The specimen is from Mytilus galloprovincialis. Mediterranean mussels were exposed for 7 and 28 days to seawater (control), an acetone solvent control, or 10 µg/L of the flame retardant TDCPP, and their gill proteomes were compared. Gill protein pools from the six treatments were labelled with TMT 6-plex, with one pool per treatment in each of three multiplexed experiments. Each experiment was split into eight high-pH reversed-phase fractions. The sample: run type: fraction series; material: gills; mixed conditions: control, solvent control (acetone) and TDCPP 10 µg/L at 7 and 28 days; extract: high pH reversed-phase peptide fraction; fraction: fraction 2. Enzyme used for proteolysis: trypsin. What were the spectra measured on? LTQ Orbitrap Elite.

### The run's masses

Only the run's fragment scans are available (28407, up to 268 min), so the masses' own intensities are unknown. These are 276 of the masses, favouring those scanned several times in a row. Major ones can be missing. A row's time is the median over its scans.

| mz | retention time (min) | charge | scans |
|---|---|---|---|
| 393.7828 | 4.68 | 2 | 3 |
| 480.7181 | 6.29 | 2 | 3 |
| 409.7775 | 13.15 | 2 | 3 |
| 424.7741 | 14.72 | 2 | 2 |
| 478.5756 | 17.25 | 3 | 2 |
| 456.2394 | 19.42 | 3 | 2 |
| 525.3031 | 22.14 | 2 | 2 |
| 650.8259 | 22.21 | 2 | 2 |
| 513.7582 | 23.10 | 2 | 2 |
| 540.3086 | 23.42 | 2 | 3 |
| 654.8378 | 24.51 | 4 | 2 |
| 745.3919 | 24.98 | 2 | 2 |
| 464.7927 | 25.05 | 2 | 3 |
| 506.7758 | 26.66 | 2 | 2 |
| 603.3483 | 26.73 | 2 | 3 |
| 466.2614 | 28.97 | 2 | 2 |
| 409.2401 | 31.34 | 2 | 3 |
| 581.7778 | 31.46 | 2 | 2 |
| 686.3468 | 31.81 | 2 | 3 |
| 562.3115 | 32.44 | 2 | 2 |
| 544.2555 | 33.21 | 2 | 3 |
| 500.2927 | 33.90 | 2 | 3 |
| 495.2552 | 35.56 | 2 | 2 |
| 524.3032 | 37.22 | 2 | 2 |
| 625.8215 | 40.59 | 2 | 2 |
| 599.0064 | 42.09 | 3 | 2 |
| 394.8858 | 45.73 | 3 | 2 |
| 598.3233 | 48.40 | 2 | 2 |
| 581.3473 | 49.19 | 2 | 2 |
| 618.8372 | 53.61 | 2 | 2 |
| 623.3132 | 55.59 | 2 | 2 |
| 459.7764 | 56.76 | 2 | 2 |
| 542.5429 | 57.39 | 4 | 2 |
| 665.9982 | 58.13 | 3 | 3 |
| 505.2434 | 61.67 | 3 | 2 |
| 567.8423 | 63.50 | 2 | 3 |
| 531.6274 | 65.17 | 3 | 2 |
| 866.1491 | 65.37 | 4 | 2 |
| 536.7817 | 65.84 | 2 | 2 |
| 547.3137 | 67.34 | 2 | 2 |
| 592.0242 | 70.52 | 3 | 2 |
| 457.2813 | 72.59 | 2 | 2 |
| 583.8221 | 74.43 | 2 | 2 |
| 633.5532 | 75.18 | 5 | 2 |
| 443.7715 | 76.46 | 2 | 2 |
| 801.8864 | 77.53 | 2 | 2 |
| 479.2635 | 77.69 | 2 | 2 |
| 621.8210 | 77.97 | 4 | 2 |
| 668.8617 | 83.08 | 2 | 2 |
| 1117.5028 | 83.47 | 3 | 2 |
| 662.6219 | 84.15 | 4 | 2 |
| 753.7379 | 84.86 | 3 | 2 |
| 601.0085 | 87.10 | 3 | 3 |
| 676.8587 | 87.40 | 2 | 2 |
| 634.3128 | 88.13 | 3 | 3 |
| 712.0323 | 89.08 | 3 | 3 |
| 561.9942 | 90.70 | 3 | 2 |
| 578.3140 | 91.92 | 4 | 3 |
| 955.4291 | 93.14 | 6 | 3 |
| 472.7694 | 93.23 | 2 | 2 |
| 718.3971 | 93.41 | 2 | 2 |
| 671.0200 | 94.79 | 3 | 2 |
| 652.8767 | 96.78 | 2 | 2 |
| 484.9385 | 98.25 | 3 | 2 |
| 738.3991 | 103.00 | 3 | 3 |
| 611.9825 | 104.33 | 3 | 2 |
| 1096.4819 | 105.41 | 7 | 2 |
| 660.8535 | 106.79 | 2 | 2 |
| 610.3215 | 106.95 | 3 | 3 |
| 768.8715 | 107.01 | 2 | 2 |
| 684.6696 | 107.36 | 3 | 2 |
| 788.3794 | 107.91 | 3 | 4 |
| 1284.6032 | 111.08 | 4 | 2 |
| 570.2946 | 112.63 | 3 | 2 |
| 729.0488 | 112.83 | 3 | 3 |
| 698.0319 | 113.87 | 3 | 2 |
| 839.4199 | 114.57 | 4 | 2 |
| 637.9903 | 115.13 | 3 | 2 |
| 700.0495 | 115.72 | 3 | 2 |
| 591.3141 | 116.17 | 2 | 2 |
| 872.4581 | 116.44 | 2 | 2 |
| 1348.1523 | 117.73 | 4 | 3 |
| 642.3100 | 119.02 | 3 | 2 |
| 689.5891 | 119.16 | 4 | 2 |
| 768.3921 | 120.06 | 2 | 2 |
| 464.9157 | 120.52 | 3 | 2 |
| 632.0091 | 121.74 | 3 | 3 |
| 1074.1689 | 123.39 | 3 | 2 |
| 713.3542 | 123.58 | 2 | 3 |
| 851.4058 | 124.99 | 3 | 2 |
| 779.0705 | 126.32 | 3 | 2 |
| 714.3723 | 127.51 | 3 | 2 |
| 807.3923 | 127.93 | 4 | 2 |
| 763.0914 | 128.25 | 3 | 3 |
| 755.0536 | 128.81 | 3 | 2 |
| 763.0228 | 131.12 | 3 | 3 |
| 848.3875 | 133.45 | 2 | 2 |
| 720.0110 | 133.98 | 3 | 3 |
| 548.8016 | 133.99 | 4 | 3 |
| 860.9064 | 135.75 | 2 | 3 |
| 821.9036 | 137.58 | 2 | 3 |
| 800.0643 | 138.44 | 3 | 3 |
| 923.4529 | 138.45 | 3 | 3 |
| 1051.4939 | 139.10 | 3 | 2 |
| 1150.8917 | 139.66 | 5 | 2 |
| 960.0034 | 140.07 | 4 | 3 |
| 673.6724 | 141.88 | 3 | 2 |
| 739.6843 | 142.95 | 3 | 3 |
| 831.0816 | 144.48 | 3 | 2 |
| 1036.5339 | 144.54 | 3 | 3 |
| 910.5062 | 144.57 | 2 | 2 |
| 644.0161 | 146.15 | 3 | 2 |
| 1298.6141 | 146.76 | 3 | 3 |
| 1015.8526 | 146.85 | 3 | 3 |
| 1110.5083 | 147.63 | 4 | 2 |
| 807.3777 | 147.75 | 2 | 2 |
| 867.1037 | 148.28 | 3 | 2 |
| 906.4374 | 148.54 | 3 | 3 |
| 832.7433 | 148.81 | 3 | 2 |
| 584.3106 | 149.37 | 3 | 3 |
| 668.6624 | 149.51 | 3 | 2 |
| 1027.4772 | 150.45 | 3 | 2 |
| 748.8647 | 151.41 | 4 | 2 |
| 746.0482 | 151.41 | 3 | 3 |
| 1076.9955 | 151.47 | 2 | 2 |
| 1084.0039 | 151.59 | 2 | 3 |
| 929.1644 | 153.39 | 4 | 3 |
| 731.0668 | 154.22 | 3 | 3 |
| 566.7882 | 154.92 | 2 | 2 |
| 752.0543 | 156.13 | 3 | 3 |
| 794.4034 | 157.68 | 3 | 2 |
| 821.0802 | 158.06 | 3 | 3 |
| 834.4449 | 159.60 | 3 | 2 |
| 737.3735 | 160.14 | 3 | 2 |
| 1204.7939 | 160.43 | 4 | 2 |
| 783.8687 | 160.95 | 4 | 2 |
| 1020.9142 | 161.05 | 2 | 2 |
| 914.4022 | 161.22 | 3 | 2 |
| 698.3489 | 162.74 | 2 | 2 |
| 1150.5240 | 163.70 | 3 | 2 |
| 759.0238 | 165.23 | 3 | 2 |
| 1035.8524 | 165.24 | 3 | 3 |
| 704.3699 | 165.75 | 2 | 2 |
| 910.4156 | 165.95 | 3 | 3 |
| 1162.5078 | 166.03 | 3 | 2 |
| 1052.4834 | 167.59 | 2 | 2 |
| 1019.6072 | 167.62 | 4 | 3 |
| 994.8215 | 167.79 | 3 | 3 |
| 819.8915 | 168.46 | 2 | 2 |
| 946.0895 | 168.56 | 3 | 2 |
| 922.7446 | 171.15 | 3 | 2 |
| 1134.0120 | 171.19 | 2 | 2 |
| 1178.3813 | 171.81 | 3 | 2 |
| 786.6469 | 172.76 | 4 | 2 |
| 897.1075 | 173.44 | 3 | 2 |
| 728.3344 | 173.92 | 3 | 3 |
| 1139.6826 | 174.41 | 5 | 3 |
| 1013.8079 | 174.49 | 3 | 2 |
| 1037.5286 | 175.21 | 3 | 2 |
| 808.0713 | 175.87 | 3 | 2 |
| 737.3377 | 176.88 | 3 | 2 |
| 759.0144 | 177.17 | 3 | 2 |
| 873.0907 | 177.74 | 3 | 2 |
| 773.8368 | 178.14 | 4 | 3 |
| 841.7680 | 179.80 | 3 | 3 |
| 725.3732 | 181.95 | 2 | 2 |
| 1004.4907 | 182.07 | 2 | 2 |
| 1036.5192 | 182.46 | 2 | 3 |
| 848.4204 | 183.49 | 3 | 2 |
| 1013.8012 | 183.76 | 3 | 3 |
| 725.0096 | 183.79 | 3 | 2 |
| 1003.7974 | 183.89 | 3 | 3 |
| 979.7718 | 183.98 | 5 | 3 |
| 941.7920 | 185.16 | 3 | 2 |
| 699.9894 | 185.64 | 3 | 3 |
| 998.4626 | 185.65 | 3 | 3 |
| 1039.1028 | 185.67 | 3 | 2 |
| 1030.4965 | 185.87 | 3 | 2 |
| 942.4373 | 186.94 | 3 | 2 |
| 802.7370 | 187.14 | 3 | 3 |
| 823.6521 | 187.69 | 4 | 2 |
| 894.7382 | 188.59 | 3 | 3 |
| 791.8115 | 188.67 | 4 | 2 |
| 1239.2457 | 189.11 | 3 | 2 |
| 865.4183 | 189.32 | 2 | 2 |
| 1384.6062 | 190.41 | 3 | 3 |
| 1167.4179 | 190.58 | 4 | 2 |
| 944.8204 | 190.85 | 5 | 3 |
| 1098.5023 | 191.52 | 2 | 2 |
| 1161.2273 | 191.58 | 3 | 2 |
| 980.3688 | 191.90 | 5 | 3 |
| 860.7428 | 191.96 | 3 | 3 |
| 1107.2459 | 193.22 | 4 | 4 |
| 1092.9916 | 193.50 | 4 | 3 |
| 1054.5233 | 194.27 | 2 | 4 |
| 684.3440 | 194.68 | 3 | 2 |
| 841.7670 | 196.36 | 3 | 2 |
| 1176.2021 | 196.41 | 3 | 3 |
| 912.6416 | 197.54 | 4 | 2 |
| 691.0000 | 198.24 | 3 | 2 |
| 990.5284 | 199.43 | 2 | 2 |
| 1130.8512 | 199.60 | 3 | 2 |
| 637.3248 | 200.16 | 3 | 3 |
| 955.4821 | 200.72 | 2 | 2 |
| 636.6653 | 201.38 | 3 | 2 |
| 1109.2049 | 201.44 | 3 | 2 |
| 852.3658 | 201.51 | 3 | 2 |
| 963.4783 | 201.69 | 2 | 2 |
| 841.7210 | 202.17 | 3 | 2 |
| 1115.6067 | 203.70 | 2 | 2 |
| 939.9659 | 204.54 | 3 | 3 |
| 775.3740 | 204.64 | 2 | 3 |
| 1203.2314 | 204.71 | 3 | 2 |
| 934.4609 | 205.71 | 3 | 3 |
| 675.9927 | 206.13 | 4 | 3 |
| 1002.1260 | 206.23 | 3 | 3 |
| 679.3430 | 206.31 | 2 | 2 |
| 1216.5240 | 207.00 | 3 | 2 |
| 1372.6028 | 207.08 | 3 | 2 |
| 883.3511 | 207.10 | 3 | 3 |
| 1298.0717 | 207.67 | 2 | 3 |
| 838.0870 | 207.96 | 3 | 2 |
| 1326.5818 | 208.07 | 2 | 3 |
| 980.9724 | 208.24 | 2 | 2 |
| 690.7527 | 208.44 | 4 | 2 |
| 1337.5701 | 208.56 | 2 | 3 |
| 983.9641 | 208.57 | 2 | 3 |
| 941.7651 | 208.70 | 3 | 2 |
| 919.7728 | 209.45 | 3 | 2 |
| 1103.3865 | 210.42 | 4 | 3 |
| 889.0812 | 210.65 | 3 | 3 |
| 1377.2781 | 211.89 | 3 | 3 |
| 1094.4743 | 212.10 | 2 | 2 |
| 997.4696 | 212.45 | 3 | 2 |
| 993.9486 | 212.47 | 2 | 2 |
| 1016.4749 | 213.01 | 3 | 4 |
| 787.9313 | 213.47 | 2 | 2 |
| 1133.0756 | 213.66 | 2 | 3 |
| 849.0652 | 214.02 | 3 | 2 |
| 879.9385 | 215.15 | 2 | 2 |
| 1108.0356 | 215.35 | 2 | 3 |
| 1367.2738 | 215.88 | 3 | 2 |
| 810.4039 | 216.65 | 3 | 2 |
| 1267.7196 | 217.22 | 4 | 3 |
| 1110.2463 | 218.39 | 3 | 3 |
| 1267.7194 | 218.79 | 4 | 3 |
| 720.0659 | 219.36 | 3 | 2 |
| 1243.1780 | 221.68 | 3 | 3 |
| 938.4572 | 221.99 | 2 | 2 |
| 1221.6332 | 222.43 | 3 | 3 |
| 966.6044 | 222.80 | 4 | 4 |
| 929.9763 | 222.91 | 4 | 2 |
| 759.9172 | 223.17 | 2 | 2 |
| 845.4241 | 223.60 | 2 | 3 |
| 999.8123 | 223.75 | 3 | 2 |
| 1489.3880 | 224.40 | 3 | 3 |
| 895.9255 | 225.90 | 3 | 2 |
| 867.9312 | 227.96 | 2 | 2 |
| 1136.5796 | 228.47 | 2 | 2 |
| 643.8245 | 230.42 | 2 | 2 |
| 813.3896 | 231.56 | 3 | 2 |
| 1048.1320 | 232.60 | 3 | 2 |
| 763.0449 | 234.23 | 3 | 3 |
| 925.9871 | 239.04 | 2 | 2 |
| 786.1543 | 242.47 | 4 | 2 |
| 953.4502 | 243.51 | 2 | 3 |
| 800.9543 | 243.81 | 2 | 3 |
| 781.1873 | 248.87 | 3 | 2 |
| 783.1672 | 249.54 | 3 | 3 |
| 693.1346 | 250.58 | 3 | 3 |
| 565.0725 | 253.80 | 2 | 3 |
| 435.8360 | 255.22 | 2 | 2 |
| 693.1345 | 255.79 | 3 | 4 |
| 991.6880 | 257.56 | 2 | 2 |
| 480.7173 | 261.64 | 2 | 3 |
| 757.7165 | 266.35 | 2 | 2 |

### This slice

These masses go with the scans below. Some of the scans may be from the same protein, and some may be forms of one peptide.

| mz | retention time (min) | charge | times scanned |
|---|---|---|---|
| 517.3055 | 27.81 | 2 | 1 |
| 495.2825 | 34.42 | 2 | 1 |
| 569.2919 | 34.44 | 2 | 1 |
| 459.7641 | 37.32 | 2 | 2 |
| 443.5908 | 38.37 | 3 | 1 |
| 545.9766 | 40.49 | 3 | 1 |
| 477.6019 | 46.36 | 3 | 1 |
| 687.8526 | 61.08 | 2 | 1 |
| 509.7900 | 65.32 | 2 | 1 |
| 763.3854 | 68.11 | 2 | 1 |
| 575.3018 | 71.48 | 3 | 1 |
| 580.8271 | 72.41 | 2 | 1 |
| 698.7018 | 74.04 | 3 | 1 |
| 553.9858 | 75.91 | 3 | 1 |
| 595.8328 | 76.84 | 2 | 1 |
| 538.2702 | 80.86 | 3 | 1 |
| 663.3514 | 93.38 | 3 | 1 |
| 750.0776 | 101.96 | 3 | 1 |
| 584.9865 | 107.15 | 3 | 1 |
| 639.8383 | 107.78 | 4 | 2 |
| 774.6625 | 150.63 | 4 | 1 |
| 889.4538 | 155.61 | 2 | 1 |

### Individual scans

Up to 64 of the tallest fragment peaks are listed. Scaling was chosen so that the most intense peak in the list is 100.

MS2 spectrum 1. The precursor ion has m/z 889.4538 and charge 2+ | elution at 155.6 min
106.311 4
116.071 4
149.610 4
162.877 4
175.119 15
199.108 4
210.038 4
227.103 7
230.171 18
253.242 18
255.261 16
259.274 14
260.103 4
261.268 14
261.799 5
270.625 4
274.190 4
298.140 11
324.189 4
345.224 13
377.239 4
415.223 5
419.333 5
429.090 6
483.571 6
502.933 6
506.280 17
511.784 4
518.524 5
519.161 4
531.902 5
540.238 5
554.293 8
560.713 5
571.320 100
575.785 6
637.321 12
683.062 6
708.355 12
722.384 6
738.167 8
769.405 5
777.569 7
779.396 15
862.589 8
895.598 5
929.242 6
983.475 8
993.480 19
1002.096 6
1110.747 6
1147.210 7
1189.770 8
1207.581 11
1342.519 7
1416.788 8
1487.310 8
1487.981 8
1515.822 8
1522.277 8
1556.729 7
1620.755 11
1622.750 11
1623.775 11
Likeliest peptide: (tmt)-FEMAAVDVDPEAVR (high, 99%)
Protein: Rootletin (MGAL_10B030738, A0A8B6DTX0)
Peak identities: 175.12 -> y1 | 230.17 -> whole tag | 274.19 -> y2 | 298.14 -> int(PEA) | 345.22 -> y3 | 377.24 -> b1 | 506.28 -> b2 | 554.29 -> y5-NH3 | 571.32 -> y5 | 637.32 -> b3 | 708.36 -> b4 | 779.40 -> b5 | 993.48 -> b7 | 1207.58 -> b9

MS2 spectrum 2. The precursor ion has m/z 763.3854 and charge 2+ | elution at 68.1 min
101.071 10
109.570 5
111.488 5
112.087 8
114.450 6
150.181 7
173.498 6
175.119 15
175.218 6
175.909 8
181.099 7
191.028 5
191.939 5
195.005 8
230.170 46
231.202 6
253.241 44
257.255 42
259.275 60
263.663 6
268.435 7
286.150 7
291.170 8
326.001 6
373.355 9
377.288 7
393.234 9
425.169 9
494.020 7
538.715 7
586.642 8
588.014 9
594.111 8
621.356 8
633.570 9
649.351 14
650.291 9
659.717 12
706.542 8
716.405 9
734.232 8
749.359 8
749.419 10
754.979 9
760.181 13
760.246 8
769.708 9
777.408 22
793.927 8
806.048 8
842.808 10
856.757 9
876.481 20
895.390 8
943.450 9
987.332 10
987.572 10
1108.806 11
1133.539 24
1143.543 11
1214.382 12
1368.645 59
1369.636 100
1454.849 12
Likeliest peptide: (tmt)-YQQQVSEMQR (high, 99%)
Protein: Myosin heavy chain (MHC, Q9U0S7)
Peak identities: 101.07 -> immonium Q | 112.09 -> immonium R-NH3 | 175.12 -> y1 | 230.17 -> whole tag | 286.15 -> y2-NH3 | 393.23 -> b1 | 621.36 -> a3 | 649.35 -> b3 | 650.29 -> y5 | 749.36 -> y6 | 749.42 -> a4 | 777.41 -> b4 | 876.48 -> b5 | 1133.54 -> y9

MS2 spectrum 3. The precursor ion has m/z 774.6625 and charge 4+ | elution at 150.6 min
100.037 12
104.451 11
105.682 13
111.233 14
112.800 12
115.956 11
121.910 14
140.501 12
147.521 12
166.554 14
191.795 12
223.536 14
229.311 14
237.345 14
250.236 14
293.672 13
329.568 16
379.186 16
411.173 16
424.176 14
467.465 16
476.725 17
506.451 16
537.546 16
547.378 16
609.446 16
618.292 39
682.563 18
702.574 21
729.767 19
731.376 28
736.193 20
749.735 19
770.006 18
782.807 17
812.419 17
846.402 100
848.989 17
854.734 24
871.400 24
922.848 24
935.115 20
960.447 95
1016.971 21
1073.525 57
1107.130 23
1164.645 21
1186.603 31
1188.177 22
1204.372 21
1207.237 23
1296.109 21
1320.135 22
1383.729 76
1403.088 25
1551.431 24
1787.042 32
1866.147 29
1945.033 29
Likeliest peptide: (tmt)-ESDGIDNIIVVDNVPEVGPDRQEK(tmt) (fairly high, 90%)
Protein: Eukaryotic translation initiation factor 3 subunit B (MGAL_10B008945, A0A8B6GEQ8)
Peak identities: 618.29 -> b4 | 731.38 -> b5 | 846.40 -> b6 | 960.45 -> b7 | 1073.53 -> b8 | 1186.60 -> b9 | 1383.73 -> y10

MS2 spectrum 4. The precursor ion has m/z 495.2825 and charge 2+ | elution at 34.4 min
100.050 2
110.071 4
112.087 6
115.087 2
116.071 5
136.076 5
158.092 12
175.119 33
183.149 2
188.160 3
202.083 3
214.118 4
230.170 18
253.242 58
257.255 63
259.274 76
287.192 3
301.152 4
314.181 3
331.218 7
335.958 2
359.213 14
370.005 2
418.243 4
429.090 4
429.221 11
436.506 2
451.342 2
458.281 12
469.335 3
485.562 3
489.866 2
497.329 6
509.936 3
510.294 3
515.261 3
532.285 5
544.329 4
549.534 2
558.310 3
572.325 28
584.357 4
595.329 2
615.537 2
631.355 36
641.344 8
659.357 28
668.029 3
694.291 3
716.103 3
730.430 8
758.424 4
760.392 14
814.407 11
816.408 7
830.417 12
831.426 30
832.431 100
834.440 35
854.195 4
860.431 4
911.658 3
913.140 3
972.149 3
Likeliest peptide: (tmt)-EVNSVGR (high, 99%)
Protein: Uncharacterized protein (MGAL_10B025606, A0A8B6HJK9)
Peak identities: 112.09 -> immonium R-NH3 | 158.09 -> y1-NH3 | 175.12 -> y1 | 230.17 -> whole tag | 301.15 -> int(VNS) | 314.18 -> y3-NH3 | 331.22 -> a1 | 359.21 -> b1 | 418.24 -> y4 | 458.28 -> b2 | 515.26 -> y5-NH3 | 532.29 -> y5 | 544.33 -> a3 | 572.33 -> b3 | 631.36 -> y6 | 641.34 -> b4-H2O | 659.36 -> b4 | 730.43 -> a5 | 758.42 -> b5

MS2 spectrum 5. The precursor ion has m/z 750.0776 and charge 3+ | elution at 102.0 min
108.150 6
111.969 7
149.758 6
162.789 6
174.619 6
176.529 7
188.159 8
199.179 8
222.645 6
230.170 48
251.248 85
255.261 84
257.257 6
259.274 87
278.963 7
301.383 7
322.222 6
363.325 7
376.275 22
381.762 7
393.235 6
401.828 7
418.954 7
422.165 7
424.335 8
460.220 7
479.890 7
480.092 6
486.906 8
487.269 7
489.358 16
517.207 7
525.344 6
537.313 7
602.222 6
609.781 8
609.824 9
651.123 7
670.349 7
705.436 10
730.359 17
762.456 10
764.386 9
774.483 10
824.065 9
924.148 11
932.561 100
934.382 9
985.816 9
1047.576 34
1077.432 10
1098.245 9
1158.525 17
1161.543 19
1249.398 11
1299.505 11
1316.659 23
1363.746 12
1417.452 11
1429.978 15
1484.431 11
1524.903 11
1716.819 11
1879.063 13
Likeliest peptide: (tmt)-QEQDRTTIN(deam)GLGSELK(tmt) (medium, 70%); else something unlisted (very low, 30%)
Protein: Rootletin (MGAL_10B030738, A0A8B6DTX0), if the peptide is right
Peak identities: 230.17 -> whole tag | 376.28 -> y1 | 487.27 -> b2 | 489.36 -> y2 | 705.44 -> y4 | 730.36 -> b4 | 762.46 -> y5 | 932.56 -> y7 | 1047.58 -> y8 | 1316.66 -> b9

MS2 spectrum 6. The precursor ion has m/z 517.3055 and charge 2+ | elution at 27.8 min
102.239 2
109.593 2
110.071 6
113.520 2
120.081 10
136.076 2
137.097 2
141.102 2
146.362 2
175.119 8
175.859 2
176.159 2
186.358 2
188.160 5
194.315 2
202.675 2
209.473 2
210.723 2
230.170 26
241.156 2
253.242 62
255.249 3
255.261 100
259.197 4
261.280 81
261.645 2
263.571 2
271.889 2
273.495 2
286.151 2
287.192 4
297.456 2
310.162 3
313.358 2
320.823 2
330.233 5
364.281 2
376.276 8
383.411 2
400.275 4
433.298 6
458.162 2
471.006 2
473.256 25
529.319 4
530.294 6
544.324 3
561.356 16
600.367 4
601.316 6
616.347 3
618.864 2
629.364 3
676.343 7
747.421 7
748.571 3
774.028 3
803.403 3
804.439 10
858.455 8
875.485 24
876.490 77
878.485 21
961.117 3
Likeliest peptide: not identified

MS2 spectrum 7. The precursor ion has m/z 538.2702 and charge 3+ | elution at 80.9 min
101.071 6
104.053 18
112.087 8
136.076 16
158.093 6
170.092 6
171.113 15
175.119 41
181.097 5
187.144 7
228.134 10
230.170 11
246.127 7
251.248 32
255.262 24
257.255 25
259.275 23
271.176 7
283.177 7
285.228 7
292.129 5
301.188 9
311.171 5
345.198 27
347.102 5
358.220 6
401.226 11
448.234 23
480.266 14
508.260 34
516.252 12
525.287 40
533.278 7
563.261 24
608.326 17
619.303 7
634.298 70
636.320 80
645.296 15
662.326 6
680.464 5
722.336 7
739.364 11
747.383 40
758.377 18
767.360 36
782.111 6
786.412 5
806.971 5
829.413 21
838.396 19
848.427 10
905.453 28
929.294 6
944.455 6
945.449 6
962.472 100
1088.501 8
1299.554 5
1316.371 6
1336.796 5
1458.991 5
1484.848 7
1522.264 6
Likeliest peptide: (tmt)-DYQMALEDSRR (high, 99%)
Protein: Rootletin (MGAL_10B030738, A0A8B6DTX0)
Peak identities: 101.07 -> immonium Q | 104.05 -> immonium M | 112.09 -> immonium R-NH3 | 136.08 -> immonium Y | 158.09 -> y1-NH3 | 175.12 -> y1 | 230.17 -> whole tag | 345.20 -> b1 | 401.23 -> y3-NH3 | 480.27 -> a2 | 508.26 -> b2 | 516.25 -> y4-NH3 | 533.28 -> y4 | 608.33 -> a3 | 636.32 -> b3 | 645.30 -> y5-NH3 | 662.33 -> y5 | 739.36 -> a4 | 758.38 -> y6-NH3 | 767.36 -> b4 | 829.41 -> y7-NH3 | 838.40 -> b5

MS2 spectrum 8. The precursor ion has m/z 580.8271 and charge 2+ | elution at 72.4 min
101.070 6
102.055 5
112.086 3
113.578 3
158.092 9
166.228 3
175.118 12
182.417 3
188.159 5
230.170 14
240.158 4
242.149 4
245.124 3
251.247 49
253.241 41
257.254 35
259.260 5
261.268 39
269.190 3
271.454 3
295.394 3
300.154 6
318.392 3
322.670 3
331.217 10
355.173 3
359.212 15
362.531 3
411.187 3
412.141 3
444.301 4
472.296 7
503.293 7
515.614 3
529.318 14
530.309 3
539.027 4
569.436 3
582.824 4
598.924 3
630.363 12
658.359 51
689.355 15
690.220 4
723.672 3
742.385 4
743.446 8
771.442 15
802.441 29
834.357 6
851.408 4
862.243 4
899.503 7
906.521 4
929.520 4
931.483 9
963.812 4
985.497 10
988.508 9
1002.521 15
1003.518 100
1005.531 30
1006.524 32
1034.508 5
Likeliest peptide: (tmt)-EIGELQSR (high, 99%)
Protein: Rootletin (MGAL_10B030738, A0A8B6DTX0)
Peak identities: 101.07 -> immonium Q | 102.06 -> immonium E | 112.09 -> immonium R-NH3 | 158.09 -> y1-NH3 | 175.12 -> y1 | 230.17 -> whole tag | 245.12 -> y2-NH3 | 300.15 -> int(IGE) | 331.22 -> a1 | 359.21 -> b1 | 444.30 -> a2 | 472.30 -> b2 | 503.29 -> y4 | 529.32 -> b3 | 630.36 -> a4 | 658.36 -> b4 | 689.36 -> y6 | 743.45 -> a5 | 771.44 -> b5 | 802.44 -> y7 | 899.50 -> b6

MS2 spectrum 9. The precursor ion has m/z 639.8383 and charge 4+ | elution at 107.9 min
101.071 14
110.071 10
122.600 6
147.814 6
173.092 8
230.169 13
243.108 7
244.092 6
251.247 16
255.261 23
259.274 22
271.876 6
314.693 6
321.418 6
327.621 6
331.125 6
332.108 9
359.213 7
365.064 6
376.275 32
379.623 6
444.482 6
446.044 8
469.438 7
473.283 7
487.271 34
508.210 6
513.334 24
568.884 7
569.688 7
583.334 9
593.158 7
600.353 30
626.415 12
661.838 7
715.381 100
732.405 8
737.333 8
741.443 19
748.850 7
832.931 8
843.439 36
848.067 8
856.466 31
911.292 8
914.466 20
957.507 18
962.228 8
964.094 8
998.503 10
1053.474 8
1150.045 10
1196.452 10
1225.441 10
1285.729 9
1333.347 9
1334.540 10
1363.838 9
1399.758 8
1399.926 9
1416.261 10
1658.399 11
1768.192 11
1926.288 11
Likeliest peptide: (tmt)-EQLDQATAANQSLTN(deam)DIHK(tmt) (high, 99%)
Protein: Rootletin (MGAL_10B030738, A0A8B6DTX0)
Peak identities: 101.07 -> immonium Q | 110.07 -> immonium H | 173.09 -> int(AT) | 230.17 -> whole tag | 243.11 -> int(NQ) | 244.09 -> int(DQ) | 332.11 -> int(TN(deam)D) | 359.21 -> b1 | 376.28 -> y1 | 487.27 -> b2 | 513.33 -> y2 | 583.33 -> b3-NH3 | 600.35 -> b3 | 626.42 -> y3 | 715.38 -> b4 | 741.44 -> y4 | 843.44 -> b5 | 856.47 -> y5 | 914.47 -> b6 | 957.51 -> y6 | 998.50 -> b7-NH3

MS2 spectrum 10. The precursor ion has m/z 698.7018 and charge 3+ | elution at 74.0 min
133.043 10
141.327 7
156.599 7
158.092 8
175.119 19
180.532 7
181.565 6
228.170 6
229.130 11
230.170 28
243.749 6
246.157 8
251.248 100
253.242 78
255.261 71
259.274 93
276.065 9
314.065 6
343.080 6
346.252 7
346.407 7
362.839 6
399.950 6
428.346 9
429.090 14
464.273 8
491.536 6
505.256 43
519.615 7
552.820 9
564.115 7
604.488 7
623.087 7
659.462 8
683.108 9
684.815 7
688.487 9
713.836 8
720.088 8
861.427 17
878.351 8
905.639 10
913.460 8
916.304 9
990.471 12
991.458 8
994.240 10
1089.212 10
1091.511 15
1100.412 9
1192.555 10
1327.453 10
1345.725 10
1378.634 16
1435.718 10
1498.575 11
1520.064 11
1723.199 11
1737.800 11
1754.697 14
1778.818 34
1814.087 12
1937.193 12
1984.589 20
Likeliest peptide: (tmt)-EK(tmt)GETTEQLN(deam)C(cam)VAR (high, 98%)
Protein: Rootletin (MGAL_10B030738, A0A8B6DTX0)
Peak identities: 133.04 -> immonium C(cam) | 158.09 -> y1-NH3 | 175.12 -> y1 | 229.13 -> y2-NH3 | 230.17 -> whole tag | 246.16 -> y2 | 505.26 -> y4 | 552.82 -> b6++ | 861.43 -> y7 | 990.47 -> y8 | 1091.51 -> y9 | 1192.56 -> y10 | 1378.63 -> y12

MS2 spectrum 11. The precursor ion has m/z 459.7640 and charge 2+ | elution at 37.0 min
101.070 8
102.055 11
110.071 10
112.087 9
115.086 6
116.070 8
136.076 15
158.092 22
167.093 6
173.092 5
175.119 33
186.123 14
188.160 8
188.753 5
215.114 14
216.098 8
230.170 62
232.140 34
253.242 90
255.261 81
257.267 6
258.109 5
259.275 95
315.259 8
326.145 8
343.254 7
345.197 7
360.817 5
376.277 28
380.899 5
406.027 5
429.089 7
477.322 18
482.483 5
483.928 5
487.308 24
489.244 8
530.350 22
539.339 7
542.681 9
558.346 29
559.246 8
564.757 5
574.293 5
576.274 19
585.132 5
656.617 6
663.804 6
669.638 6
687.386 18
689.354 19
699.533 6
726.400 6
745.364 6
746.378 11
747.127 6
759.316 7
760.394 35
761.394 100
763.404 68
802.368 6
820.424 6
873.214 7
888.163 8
Likeliest peptide: (tmt)-LSGAEGR (fairly high, 90%)
Protein: Rootletin (MGAL_10B030738, A0A8B6DTX0)
Peak identities: 102.06 -> immonium E | 112.09 -> immonium R-NH3 | 158.09 -> y1-NH3 | 175.12 -> y1 | 215.11 -> y2-NH3 | 216.10 -> int(SGA) | 230.17 -> whole tag | 232.14 -> y2 | 258.11 -> int(GAE) | 315.26 -> a1 | 343.25 -> b1 | 487.31 -> b3 | 489.24 -> y5 | 530.35 -> a4 | 558.35 -> b4 | 559.25 -> y6-NH3 | 576.27 -> y6 | 687.39 -> b5 | 726.40 -> b6-H2O

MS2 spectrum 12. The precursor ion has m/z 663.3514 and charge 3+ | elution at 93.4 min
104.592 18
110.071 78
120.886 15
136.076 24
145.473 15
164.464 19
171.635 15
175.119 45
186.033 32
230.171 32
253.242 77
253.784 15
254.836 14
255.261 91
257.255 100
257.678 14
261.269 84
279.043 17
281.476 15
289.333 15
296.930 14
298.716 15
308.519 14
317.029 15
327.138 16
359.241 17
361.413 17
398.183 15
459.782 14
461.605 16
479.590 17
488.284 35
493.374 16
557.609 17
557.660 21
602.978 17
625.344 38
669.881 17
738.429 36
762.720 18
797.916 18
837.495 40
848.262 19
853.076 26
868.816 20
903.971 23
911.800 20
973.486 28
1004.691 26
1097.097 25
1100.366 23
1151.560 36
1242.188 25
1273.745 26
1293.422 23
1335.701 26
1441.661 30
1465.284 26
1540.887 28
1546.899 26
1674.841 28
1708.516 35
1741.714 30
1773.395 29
Likeliest peptide: (tmt)-QYREETDVIHEALR (fairly high, 90%)
Protein: Rootletin (MGAL_10B030738, A0A8B6DTX0)
Peak identities: 110.07 -> immonium H | 136.08 -> immonium Y | 175.12 -> y1 | 230.17 -> whole tag | 359.24 -> y3 | 488.28 -> y4 | 625.34 -> y5 | 738.43 -> y6 | 837.50 -> y7 | 1151.56 -> b7

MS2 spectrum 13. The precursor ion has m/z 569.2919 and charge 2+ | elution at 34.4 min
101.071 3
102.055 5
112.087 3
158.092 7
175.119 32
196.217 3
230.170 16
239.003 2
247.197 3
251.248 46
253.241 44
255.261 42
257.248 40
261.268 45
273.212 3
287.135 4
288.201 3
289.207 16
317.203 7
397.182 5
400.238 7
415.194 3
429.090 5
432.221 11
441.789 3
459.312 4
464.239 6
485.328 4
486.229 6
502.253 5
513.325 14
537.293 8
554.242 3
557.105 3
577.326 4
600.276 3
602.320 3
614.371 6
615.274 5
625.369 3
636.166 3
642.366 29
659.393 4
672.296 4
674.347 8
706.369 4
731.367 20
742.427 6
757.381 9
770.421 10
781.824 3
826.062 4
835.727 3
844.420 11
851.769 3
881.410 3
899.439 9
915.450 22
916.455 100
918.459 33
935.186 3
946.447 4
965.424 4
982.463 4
Likeliest peptide: (tmt)-SM(ox)LEQER (low, 50%); else something unlisted (low, 50%)
Protein: Rootletin (MGAL_10B030738, A0A8B6DTX0), if the peptide is right
Peak identities: 101.07 -> immonium Q | 102.06 -> immonium E | 112.09 -> immonium R-NH3 | 158.09 -> y1-NH3 | 175.12 -> y1 | 230.17 -> whole tag | 287.14 -> y2-NH3 | 289.21 -> a1 | 317.20 -> b1 | 400.24 -> b2-CH4SO | 415.19 -> y3-NH3 | 432.22 -> y3 | 464.24 -> b2 | 513.33 -> b3-CH4SO | 537.29 -> parent-CH4SO++ | 577.33 -> b3 | 642.37 -> b4-CH4SO | 674.35 -> y5 | 706.37 -> b4 | 757.38 -> y6-CH4SO | 770.42 -> b5-CH4SO | 946.45 -> b6-NH3

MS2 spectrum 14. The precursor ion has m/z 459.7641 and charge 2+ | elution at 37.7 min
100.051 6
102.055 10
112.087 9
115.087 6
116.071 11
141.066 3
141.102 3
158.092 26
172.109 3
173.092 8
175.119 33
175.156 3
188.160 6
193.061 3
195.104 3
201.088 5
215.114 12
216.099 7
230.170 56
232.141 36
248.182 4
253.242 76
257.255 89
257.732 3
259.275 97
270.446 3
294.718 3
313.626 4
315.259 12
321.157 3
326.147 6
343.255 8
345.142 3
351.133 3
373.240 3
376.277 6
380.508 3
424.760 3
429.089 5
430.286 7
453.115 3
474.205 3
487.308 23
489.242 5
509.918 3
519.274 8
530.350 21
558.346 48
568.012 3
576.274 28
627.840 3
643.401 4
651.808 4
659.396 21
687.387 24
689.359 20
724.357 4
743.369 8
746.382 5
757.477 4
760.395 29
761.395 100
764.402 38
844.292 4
The same precursor as scan 11. Shared peaks include scan 11's b1, b3, b4, b5, y1, y2, y5 and y6.
Likeliest peptide: (tmt)-LSGAEGR (medium, 75%); else something unlisted (very low, 25%)
Protein: Rootletin (MGAL_10B030738, A0A8B6DTX0), if the peptide is right
Peak identities: 102.06 -> immonium E | 112.09 -> immonium R-NH3 | 158.09 -> y1-NH3 | 175.12 -> y1 | 215.11 -> y2-NH3 | 216.10 -> int(SGA) | 230.17 -> whole tag | 232.14 -> y2 | 315.26 -> a1 | 343.26 -> b1 | 345.14 -> int(SGAE) | 430.29 -> b2 | 487.31 -> b3 | 489.24 -> y5 | 530.35 -> a4 | 558.35 -> b4 | 576.27 -> y6 | 659.40 -> a5 | 687.39 -> b5

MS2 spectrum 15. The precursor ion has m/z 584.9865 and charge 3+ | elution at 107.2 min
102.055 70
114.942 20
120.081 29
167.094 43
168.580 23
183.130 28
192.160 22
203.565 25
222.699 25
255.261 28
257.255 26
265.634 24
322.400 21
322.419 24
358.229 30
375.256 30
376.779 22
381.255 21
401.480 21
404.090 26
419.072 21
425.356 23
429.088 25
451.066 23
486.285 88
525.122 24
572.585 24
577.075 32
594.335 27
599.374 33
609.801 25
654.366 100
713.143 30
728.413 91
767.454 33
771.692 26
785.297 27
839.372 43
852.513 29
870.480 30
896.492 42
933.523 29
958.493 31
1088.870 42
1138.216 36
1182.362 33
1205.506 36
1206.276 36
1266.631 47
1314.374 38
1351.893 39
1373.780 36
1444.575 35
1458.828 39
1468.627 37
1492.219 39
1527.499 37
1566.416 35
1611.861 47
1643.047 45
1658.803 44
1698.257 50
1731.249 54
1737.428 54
Likeliest peptide: (tmt)-QQLEEEITAIH(cam)R (medium, 70%); else something unlisted (very low, 30%)
Protein: Rootletin (MGAL_10B030738, A0A8B6DTX0), if the peptide is right
Peak identities: 102.06 -> immonium E | 358.23 -> b1 | 486.29 -> b2 | 599.37 -> b3 | 654.37 -> y5 | 728.41 -> b4 | 767.45 -> y6 | 896.49 -> y7

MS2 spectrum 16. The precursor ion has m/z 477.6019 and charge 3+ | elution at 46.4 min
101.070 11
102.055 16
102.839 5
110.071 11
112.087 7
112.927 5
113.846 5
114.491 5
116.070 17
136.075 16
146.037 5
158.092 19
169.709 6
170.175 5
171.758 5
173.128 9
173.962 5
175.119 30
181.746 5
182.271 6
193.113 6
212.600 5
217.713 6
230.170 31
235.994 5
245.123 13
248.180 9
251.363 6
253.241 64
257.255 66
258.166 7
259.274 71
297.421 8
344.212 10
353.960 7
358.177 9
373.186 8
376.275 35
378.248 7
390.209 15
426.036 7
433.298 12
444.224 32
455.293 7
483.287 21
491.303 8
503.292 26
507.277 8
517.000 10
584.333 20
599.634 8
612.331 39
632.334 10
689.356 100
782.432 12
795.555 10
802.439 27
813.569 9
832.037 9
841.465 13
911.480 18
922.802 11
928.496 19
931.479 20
Compared with scan 8, the neutral mass is about 270.14 Da heavier. The peaks in common include scan 8's y1, y4, y6 and y7. Shifted by that mass: scan 8's b4 to 928.50 (b6 here).
Likeliest peptide: (tmt)-NREIGELQSR (high, 99%)
Protein: Rootletin (MGAL_10B030738, A0A8B6DTX0)
Peak identities: 101.07 -> immonium Q | 102.06 -> immonium E | 112.09 -> immonium R-NH3 | 158.09 -> y1-NH3 | 175.12 -> y1 | 230.17 -> whole tag | 245.12 -> y2-NH3 | 344.21 -> b1 | 373.19 -> y3-NH3 | 390.21 -> y3 | 483.29 -> b2-NH3 | 503.29 -> y4 | 612.33 -> b3-NH3 | 632.33 -> y5 | 689.36 -> y6 | 782.43 -> b5-NH3 | 802.44 -> y7 | 911.48 -> b6-NH3 | 928.50 -> b6 | 931.48 -> y8

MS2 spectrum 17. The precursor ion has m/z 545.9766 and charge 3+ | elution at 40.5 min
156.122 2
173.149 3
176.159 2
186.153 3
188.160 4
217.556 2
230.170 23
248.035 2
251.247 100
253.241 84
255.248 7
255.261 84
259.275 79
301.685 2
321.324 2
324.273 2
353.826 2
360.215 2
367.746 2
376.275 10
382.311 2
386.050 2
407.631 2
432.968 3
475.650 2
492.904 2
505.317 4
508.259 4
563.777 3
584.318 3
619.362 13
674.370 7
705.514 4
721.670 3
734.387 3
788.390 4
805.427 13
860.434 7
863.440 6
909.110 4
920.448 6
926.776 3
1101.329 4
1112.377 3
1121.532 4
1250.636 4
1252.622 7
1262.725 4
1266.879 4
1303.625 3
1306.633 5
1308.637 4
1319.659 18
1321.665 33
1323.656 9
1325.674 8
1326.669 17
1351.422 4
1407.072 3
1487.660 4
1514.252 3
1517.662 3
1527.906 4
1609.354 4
Likeliest peptide: (tmt)-EK(tmt)DADNEK(tmt) (fairly high, 90%)
Protein: Rootletin (MGAL_10B030738, A0A8B6DTX0)
Peak identities: 230.17 -> whole tag | 376.28 -> y1 | 505.32 -> y2 | 619.36 -> y3 | 734.39 -> y4 | 788.39 -> y5-NH3 | 805.43 -> y5 | 920.45 -> y6

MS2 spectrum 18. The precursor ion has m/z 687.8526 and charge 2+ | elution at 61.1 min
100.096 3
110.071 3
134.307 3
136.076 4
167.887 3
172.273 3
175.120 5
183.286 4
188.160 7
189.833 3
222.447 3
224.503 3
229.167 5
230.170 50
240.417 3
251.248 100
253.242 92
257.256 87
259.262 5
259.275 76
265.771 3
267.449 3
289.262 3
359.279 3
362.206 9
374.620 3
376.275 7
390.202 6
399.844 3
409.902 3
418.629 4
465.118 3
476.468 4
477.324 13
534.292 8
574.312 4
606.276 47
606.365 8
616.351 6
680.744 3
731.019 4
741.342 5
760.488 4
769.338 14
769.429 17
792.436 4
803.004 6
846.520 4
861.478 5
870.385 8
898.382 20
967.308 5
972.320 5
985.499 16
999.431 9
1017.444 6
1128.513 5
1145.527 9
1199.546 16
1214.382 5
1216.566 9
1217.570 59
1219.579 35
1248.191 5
Likeliest peptide: (tmt)-C(cam)TDYETK(tmt) (fairly high, 95%)
Protein: Rootletin (MGAL_10B030738, A0A8B6DTX0)
Peak identities: 136.08 -> immonium Y | 230.17 -> whole tag | 362.21 -> a1 | 376.28 -> y1 | 390.20 -> b1 | 477.32 -> y2 | 606.28 -> b3 | 606.37 -> y3 | 741.34 -> a4 | 769.34 -> b4 | 769.43 -> y4 | 870.39 -> a5 | 898.38 -> b5 | 985.50 -> y6 | 999.43 -> b6

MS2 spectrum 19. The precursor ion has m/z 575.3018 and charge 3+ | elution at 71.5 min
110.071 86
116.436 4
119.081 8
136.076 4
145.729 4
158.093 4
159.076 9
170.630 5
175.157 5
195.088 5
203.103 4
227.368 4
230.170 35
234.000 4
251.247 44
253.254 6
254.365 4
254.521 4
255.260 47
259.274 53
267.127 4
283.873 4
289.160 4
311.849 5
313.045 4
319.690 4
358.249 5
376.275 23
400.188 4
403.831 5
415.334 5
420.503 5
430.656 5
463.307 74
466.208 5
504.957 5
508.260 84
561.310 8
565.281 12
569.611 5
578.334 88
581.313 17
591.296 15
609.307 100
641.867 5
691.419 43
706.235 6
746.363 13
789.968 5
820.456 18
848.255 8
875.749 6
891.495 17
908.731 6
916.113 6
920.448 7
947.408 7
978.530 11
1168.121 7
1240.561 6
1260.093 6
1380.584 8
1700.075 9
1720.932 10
Likeliest peptide: (tmt)-YDTHSAELN(deam)SK(tmt) (high, 99%)
Protein: Rootletin (MGAL_10B030738, A0A8B6DTX0)
Peak identities: 110.07 -> immonium H | 136.08 -> immonium Y | 159.08 -> int(SA) | 230.17 -> whole tag | 376.28 -> y1 | 463.31 -> y2 | 508.26 -> b2 | 561.31 -> y3-NH3 | 578.33 -> y3 | 581.31 -> a3 | 591.30 -> b3-H2O | 609.31 -> b3 | 691.42 -> y4 | 746.36 -> b4 | 820.46 -> y5 | 891.50 -> y6 | 978.53 -> y7

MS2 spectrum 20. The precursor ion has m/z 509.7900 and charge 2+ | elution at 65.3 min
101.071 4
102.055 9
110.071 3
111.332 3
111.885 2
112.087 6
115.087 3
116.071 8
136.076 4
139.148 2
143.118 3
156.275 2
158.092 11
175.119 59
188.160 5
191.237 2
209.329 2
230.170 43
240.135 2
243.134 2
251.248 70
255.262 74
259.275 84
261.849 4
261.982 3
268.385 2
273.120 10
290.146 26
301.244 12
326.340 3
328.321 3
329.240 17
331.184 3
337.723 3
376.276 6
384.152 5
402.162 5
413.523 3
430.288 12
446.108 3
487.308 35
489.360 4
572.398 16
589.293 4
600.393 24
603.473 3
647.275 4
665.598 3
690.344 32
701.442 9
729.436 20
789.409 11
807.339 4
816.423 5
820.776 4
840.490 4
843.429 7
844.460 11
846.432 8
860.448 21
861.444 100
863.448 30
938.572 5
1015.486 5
Likeliest peptide: (tmt)-VTGLEDR (fairly high, 85%); else something unlisted (very low, 15%)
Protein: Ribosome-binding protein 1 (MGAL_10B058790, A0A8B6CZE9)
Peak identities: 102.06 -> immonium E | 112.09 -> immonium R-NH3 | 158.09 -> y1-NH3 | 175.12 -> y1 | 230.17 -> whole tag | 273.12 -> y2-NH3 | 290.15 -> y2 | 301.24 -> a1 | 329.24 -> b1 | 402.16 -> y3-NH3 | 430.29 -> b2 | 487.31 -> b3 | 572.40 -> a4 | 589.29 -> y5 | 600.39 -> b4 | 690.34 -> y6 | 701.44 -> a5 | 729.44 -> b5 | 844.46 -> b6

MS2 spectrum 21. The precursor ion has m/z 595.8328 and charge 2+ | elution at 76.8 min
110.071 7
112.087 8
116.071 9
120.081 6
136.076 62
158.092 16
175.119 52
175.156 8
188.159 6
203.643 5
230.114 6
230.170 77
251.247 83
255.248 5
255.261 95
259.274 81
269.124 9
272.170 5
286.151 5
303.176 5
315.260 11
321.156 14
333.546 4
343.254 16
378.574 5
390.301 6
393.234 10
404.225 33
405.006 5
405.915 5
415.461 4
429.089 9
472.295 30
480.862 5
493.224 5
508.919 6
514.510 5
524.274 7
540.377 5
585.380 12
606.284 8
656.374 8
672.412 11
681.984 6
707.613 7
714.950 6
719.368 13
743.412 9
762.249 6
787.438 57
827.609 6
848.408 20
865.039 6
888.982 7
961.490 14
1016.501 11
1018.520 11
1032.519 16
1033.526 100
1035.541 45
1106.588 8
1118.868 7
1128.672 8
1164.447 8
Likeliest peptide: (tmt)-IEISDTQR (high, 99%)
Protein: Solute carrier family 13 (Sodium-dependent dicarboxylate transporter), member 2/3/5 (MGAL_10B021332, A0A8B6BYI2)
Peak identities: 112.09 -> immonium R-NH3 | 158.09 -> y1-NH3 | 175.12 -> y1 | 230.17 -> whole tag | 286.15 -> y2-NH3 | 303.18 -> y2 | 315.26 -> a1 | 343.25 -> b1 | 404.23 -> y3 | 472.30 -> b2 | 585.38 -> b3 | 606.28 -> y5 | 672.41 -> b4 | 719.37 -> y6 | 787.44 -> b5 | 848.41 -> y7

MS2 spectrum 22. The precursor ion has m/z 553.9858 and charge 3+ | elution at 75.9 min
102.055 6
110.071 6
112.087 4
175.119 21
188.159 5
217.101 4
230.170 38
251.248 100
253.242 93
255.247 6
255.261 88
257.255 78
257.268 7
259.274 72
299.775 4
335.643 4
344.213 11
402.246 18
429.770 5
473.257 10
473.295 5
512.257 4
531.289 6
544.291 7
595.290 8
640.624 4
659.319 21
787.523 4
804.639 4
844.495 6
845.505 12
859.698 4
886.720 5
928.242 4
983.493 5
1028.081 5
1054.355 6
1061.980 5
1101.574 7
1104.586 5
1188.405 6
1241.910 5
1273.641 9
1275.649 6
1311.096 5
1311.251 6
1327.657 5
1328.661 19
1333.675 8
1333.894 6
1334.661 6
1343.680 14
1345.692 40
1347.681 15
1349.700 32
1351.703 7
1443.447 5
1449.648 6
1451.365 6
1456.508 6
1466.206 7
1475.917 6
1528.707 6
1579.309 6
Likeliest peptide: (tmt)-NEADK(tmt)IELNR (fairly high, 90%)
Protein: Rootletin (MGAL_10B030738, A0A8B6DTX0)
Peak identities: 102.06 -> immonium E | 112.09 -> immonium R-NH3 | 175.12 -> y1 | 230.17 -> whole tag | 344.21 -> b1 | 402.25 -> y3 | 473.26 -> b2 | 531.29 -> y4 | 544.29 -> b3 | 659.32 -> b4

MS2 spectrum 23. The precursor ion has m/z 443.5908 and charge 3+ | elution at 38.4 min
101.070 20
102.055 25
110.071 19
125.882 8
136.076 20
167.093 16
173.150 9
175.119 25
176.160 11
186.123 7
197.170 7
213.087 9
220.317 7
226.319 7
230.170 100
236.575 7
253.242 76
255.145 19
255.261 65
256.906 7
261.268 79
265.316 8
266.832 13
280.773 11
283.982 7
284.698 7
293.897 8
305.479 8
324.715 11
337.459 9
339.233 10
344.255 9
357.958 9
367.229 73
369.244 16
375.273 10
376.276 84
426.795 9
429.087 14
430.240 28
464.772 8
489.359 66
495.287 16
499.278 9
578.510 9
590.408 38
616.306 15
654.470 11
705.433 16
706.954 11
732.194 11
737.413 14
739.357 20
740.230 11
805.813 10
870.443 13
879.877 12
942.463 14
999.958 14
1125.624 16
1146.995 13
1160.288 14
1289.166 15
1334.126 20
Likeliest peptide: (tmt)-HQEDTLK(tmt) (fairly high, 95%)
Protein: Centrosome and spindle pole-associated protein 1 (MGAL_10B019542, A0A8B6C2U8)
Peak identities: 101.07 -> immonium Q | 102.06 -> immonium E | 110.07 -> immonium H | 230.17 -> whole tag | 339.23 -> a1 | 367.23 -> b1 | 376.28 -> y1 | 489.36 -> y2 | 495.29 -> b2 | 590.41 -> y3 | 705.43 -> y4 | 739.36 -> b4

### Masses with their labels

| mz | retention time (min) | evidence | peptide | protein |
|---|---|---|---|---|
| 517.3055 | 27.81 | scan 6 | unknown | - |
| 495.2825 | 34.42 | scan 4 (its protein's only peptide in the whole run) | (tmt)-EVNSVGR | Uncharacterized protein (A0A8B6HJK9) (rests on one peptide) |
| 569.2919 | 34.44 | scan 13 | (tmt)-SM(ox)LEQER (only a guess) | Rootletin (A0A8B6DTX0), if the peptide is right |
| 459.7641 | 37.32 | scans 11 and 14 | (tmt)-LSGAEGR | Rootletin (A0A8B6DTX0) |
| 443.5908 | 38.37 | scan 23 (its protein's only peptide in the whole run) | (tmt)-HQEDTLK(tmt) | Centrosome and spindle pole-associated protein 1 (A0A8B6C2U8) (rests on one peptide) |
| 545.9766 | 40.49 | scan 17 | (tmt)-EK(tmt)DADNEK(tmt) | Rootletin (A0A8B6DTX0) |
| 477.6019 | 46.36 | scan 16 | (tmt)-NREIGELQSR | Rootletin (A0A8B6DTX0) |
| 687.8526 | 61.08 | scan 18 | (tmt)-C(cam)TDYETK(tmt) | Rootletin (A0A8B6DTX0) |
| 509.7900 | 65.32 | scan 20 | (tmt)-VTGLEDR | Ribosome-binding protein 1 (A0A8B6CZE9) |
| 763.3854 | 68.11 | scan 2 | (tmt)-YQQQVSEMQR | MHC |
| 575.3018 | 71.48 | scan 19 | (tmt)-YDTHSAELN(deam)SK(tmt) | Rootletin (A0A8B6DTX0) |
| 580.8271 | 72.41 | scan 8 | (tmt)-EIGELQSR | Rootletin (A0A8B6DTX0) |
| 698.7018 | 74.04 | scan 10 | (tmt)-EK(tmt)GETTEQLN(deam)C(cam)VAR | Rootletin (A0A8B6DTX0) |
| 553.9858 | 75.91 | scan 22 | (tmt)-NEADK(tmt)IELNR | Rootletin (A0A8B6DTX0) |
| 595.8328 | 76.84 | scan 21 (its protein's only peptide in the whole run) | (tmt)-IEISDTQR | Solute carrier family 13 (Sodium-dependent dicarboxylate transporter), member 2/3/5 (A0A8B6BYI2) (rests on one peptide) |
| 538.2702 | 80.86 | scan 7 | (tmt)-DYQMALEDSRR | Rootletin (A0A8B6DTX0) |
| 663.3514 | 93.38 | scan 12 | (tmt)-QYREETDVIHEALR | Rootletin (A0A8B6DTX0) |
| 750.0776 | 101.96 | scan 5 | (tmt)-QEQDRTTIN(deam)GLGSELK(tmt) (uncertain) | Rootletin (A0A8B6DTX0), if the peptide is right |
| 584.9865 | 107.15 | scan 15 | (tmt)-QQLEEEITAIH(cam)R (uncertain) | Rootletin (A0A8B6DTX0), if the peptide is right |
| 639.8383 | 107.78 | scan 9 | (tmt)-EQLDQATAANQSLTN(deam)DIHK(tmt) | Rootletin (A0A8B6DTX0) |
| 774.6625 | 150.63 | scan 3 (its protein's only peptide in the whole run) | (tmt)-ESDGIDNIIVVDNVPEVGPDRQEK(tmt) | Eukaryotic translation initiation factor 3 subunit B (A0A8B6GEQ8) (rests on one peptide) |
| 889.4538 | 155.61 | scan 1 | (tmt)-FEMAAVDVDPEAVR | Rootletin (A0A8B6DTX0) |

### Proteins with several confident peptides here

- Scans 1, 7, 8, 9, 10, 11, 12, 16, 17, 18, 19 and 22: 12 peptides of Rootletin (MGAL_10B030738, A0A8B6DTX0). These scans cover residues 211-217, 279-297, 413-433, 485-498, 867-880, 993-1000, 1268-1277, 1404-1414, 1444-1450 and 1555-1568 of its 1630 residues. Scans 5, 13, 14 and 15 may belong here too.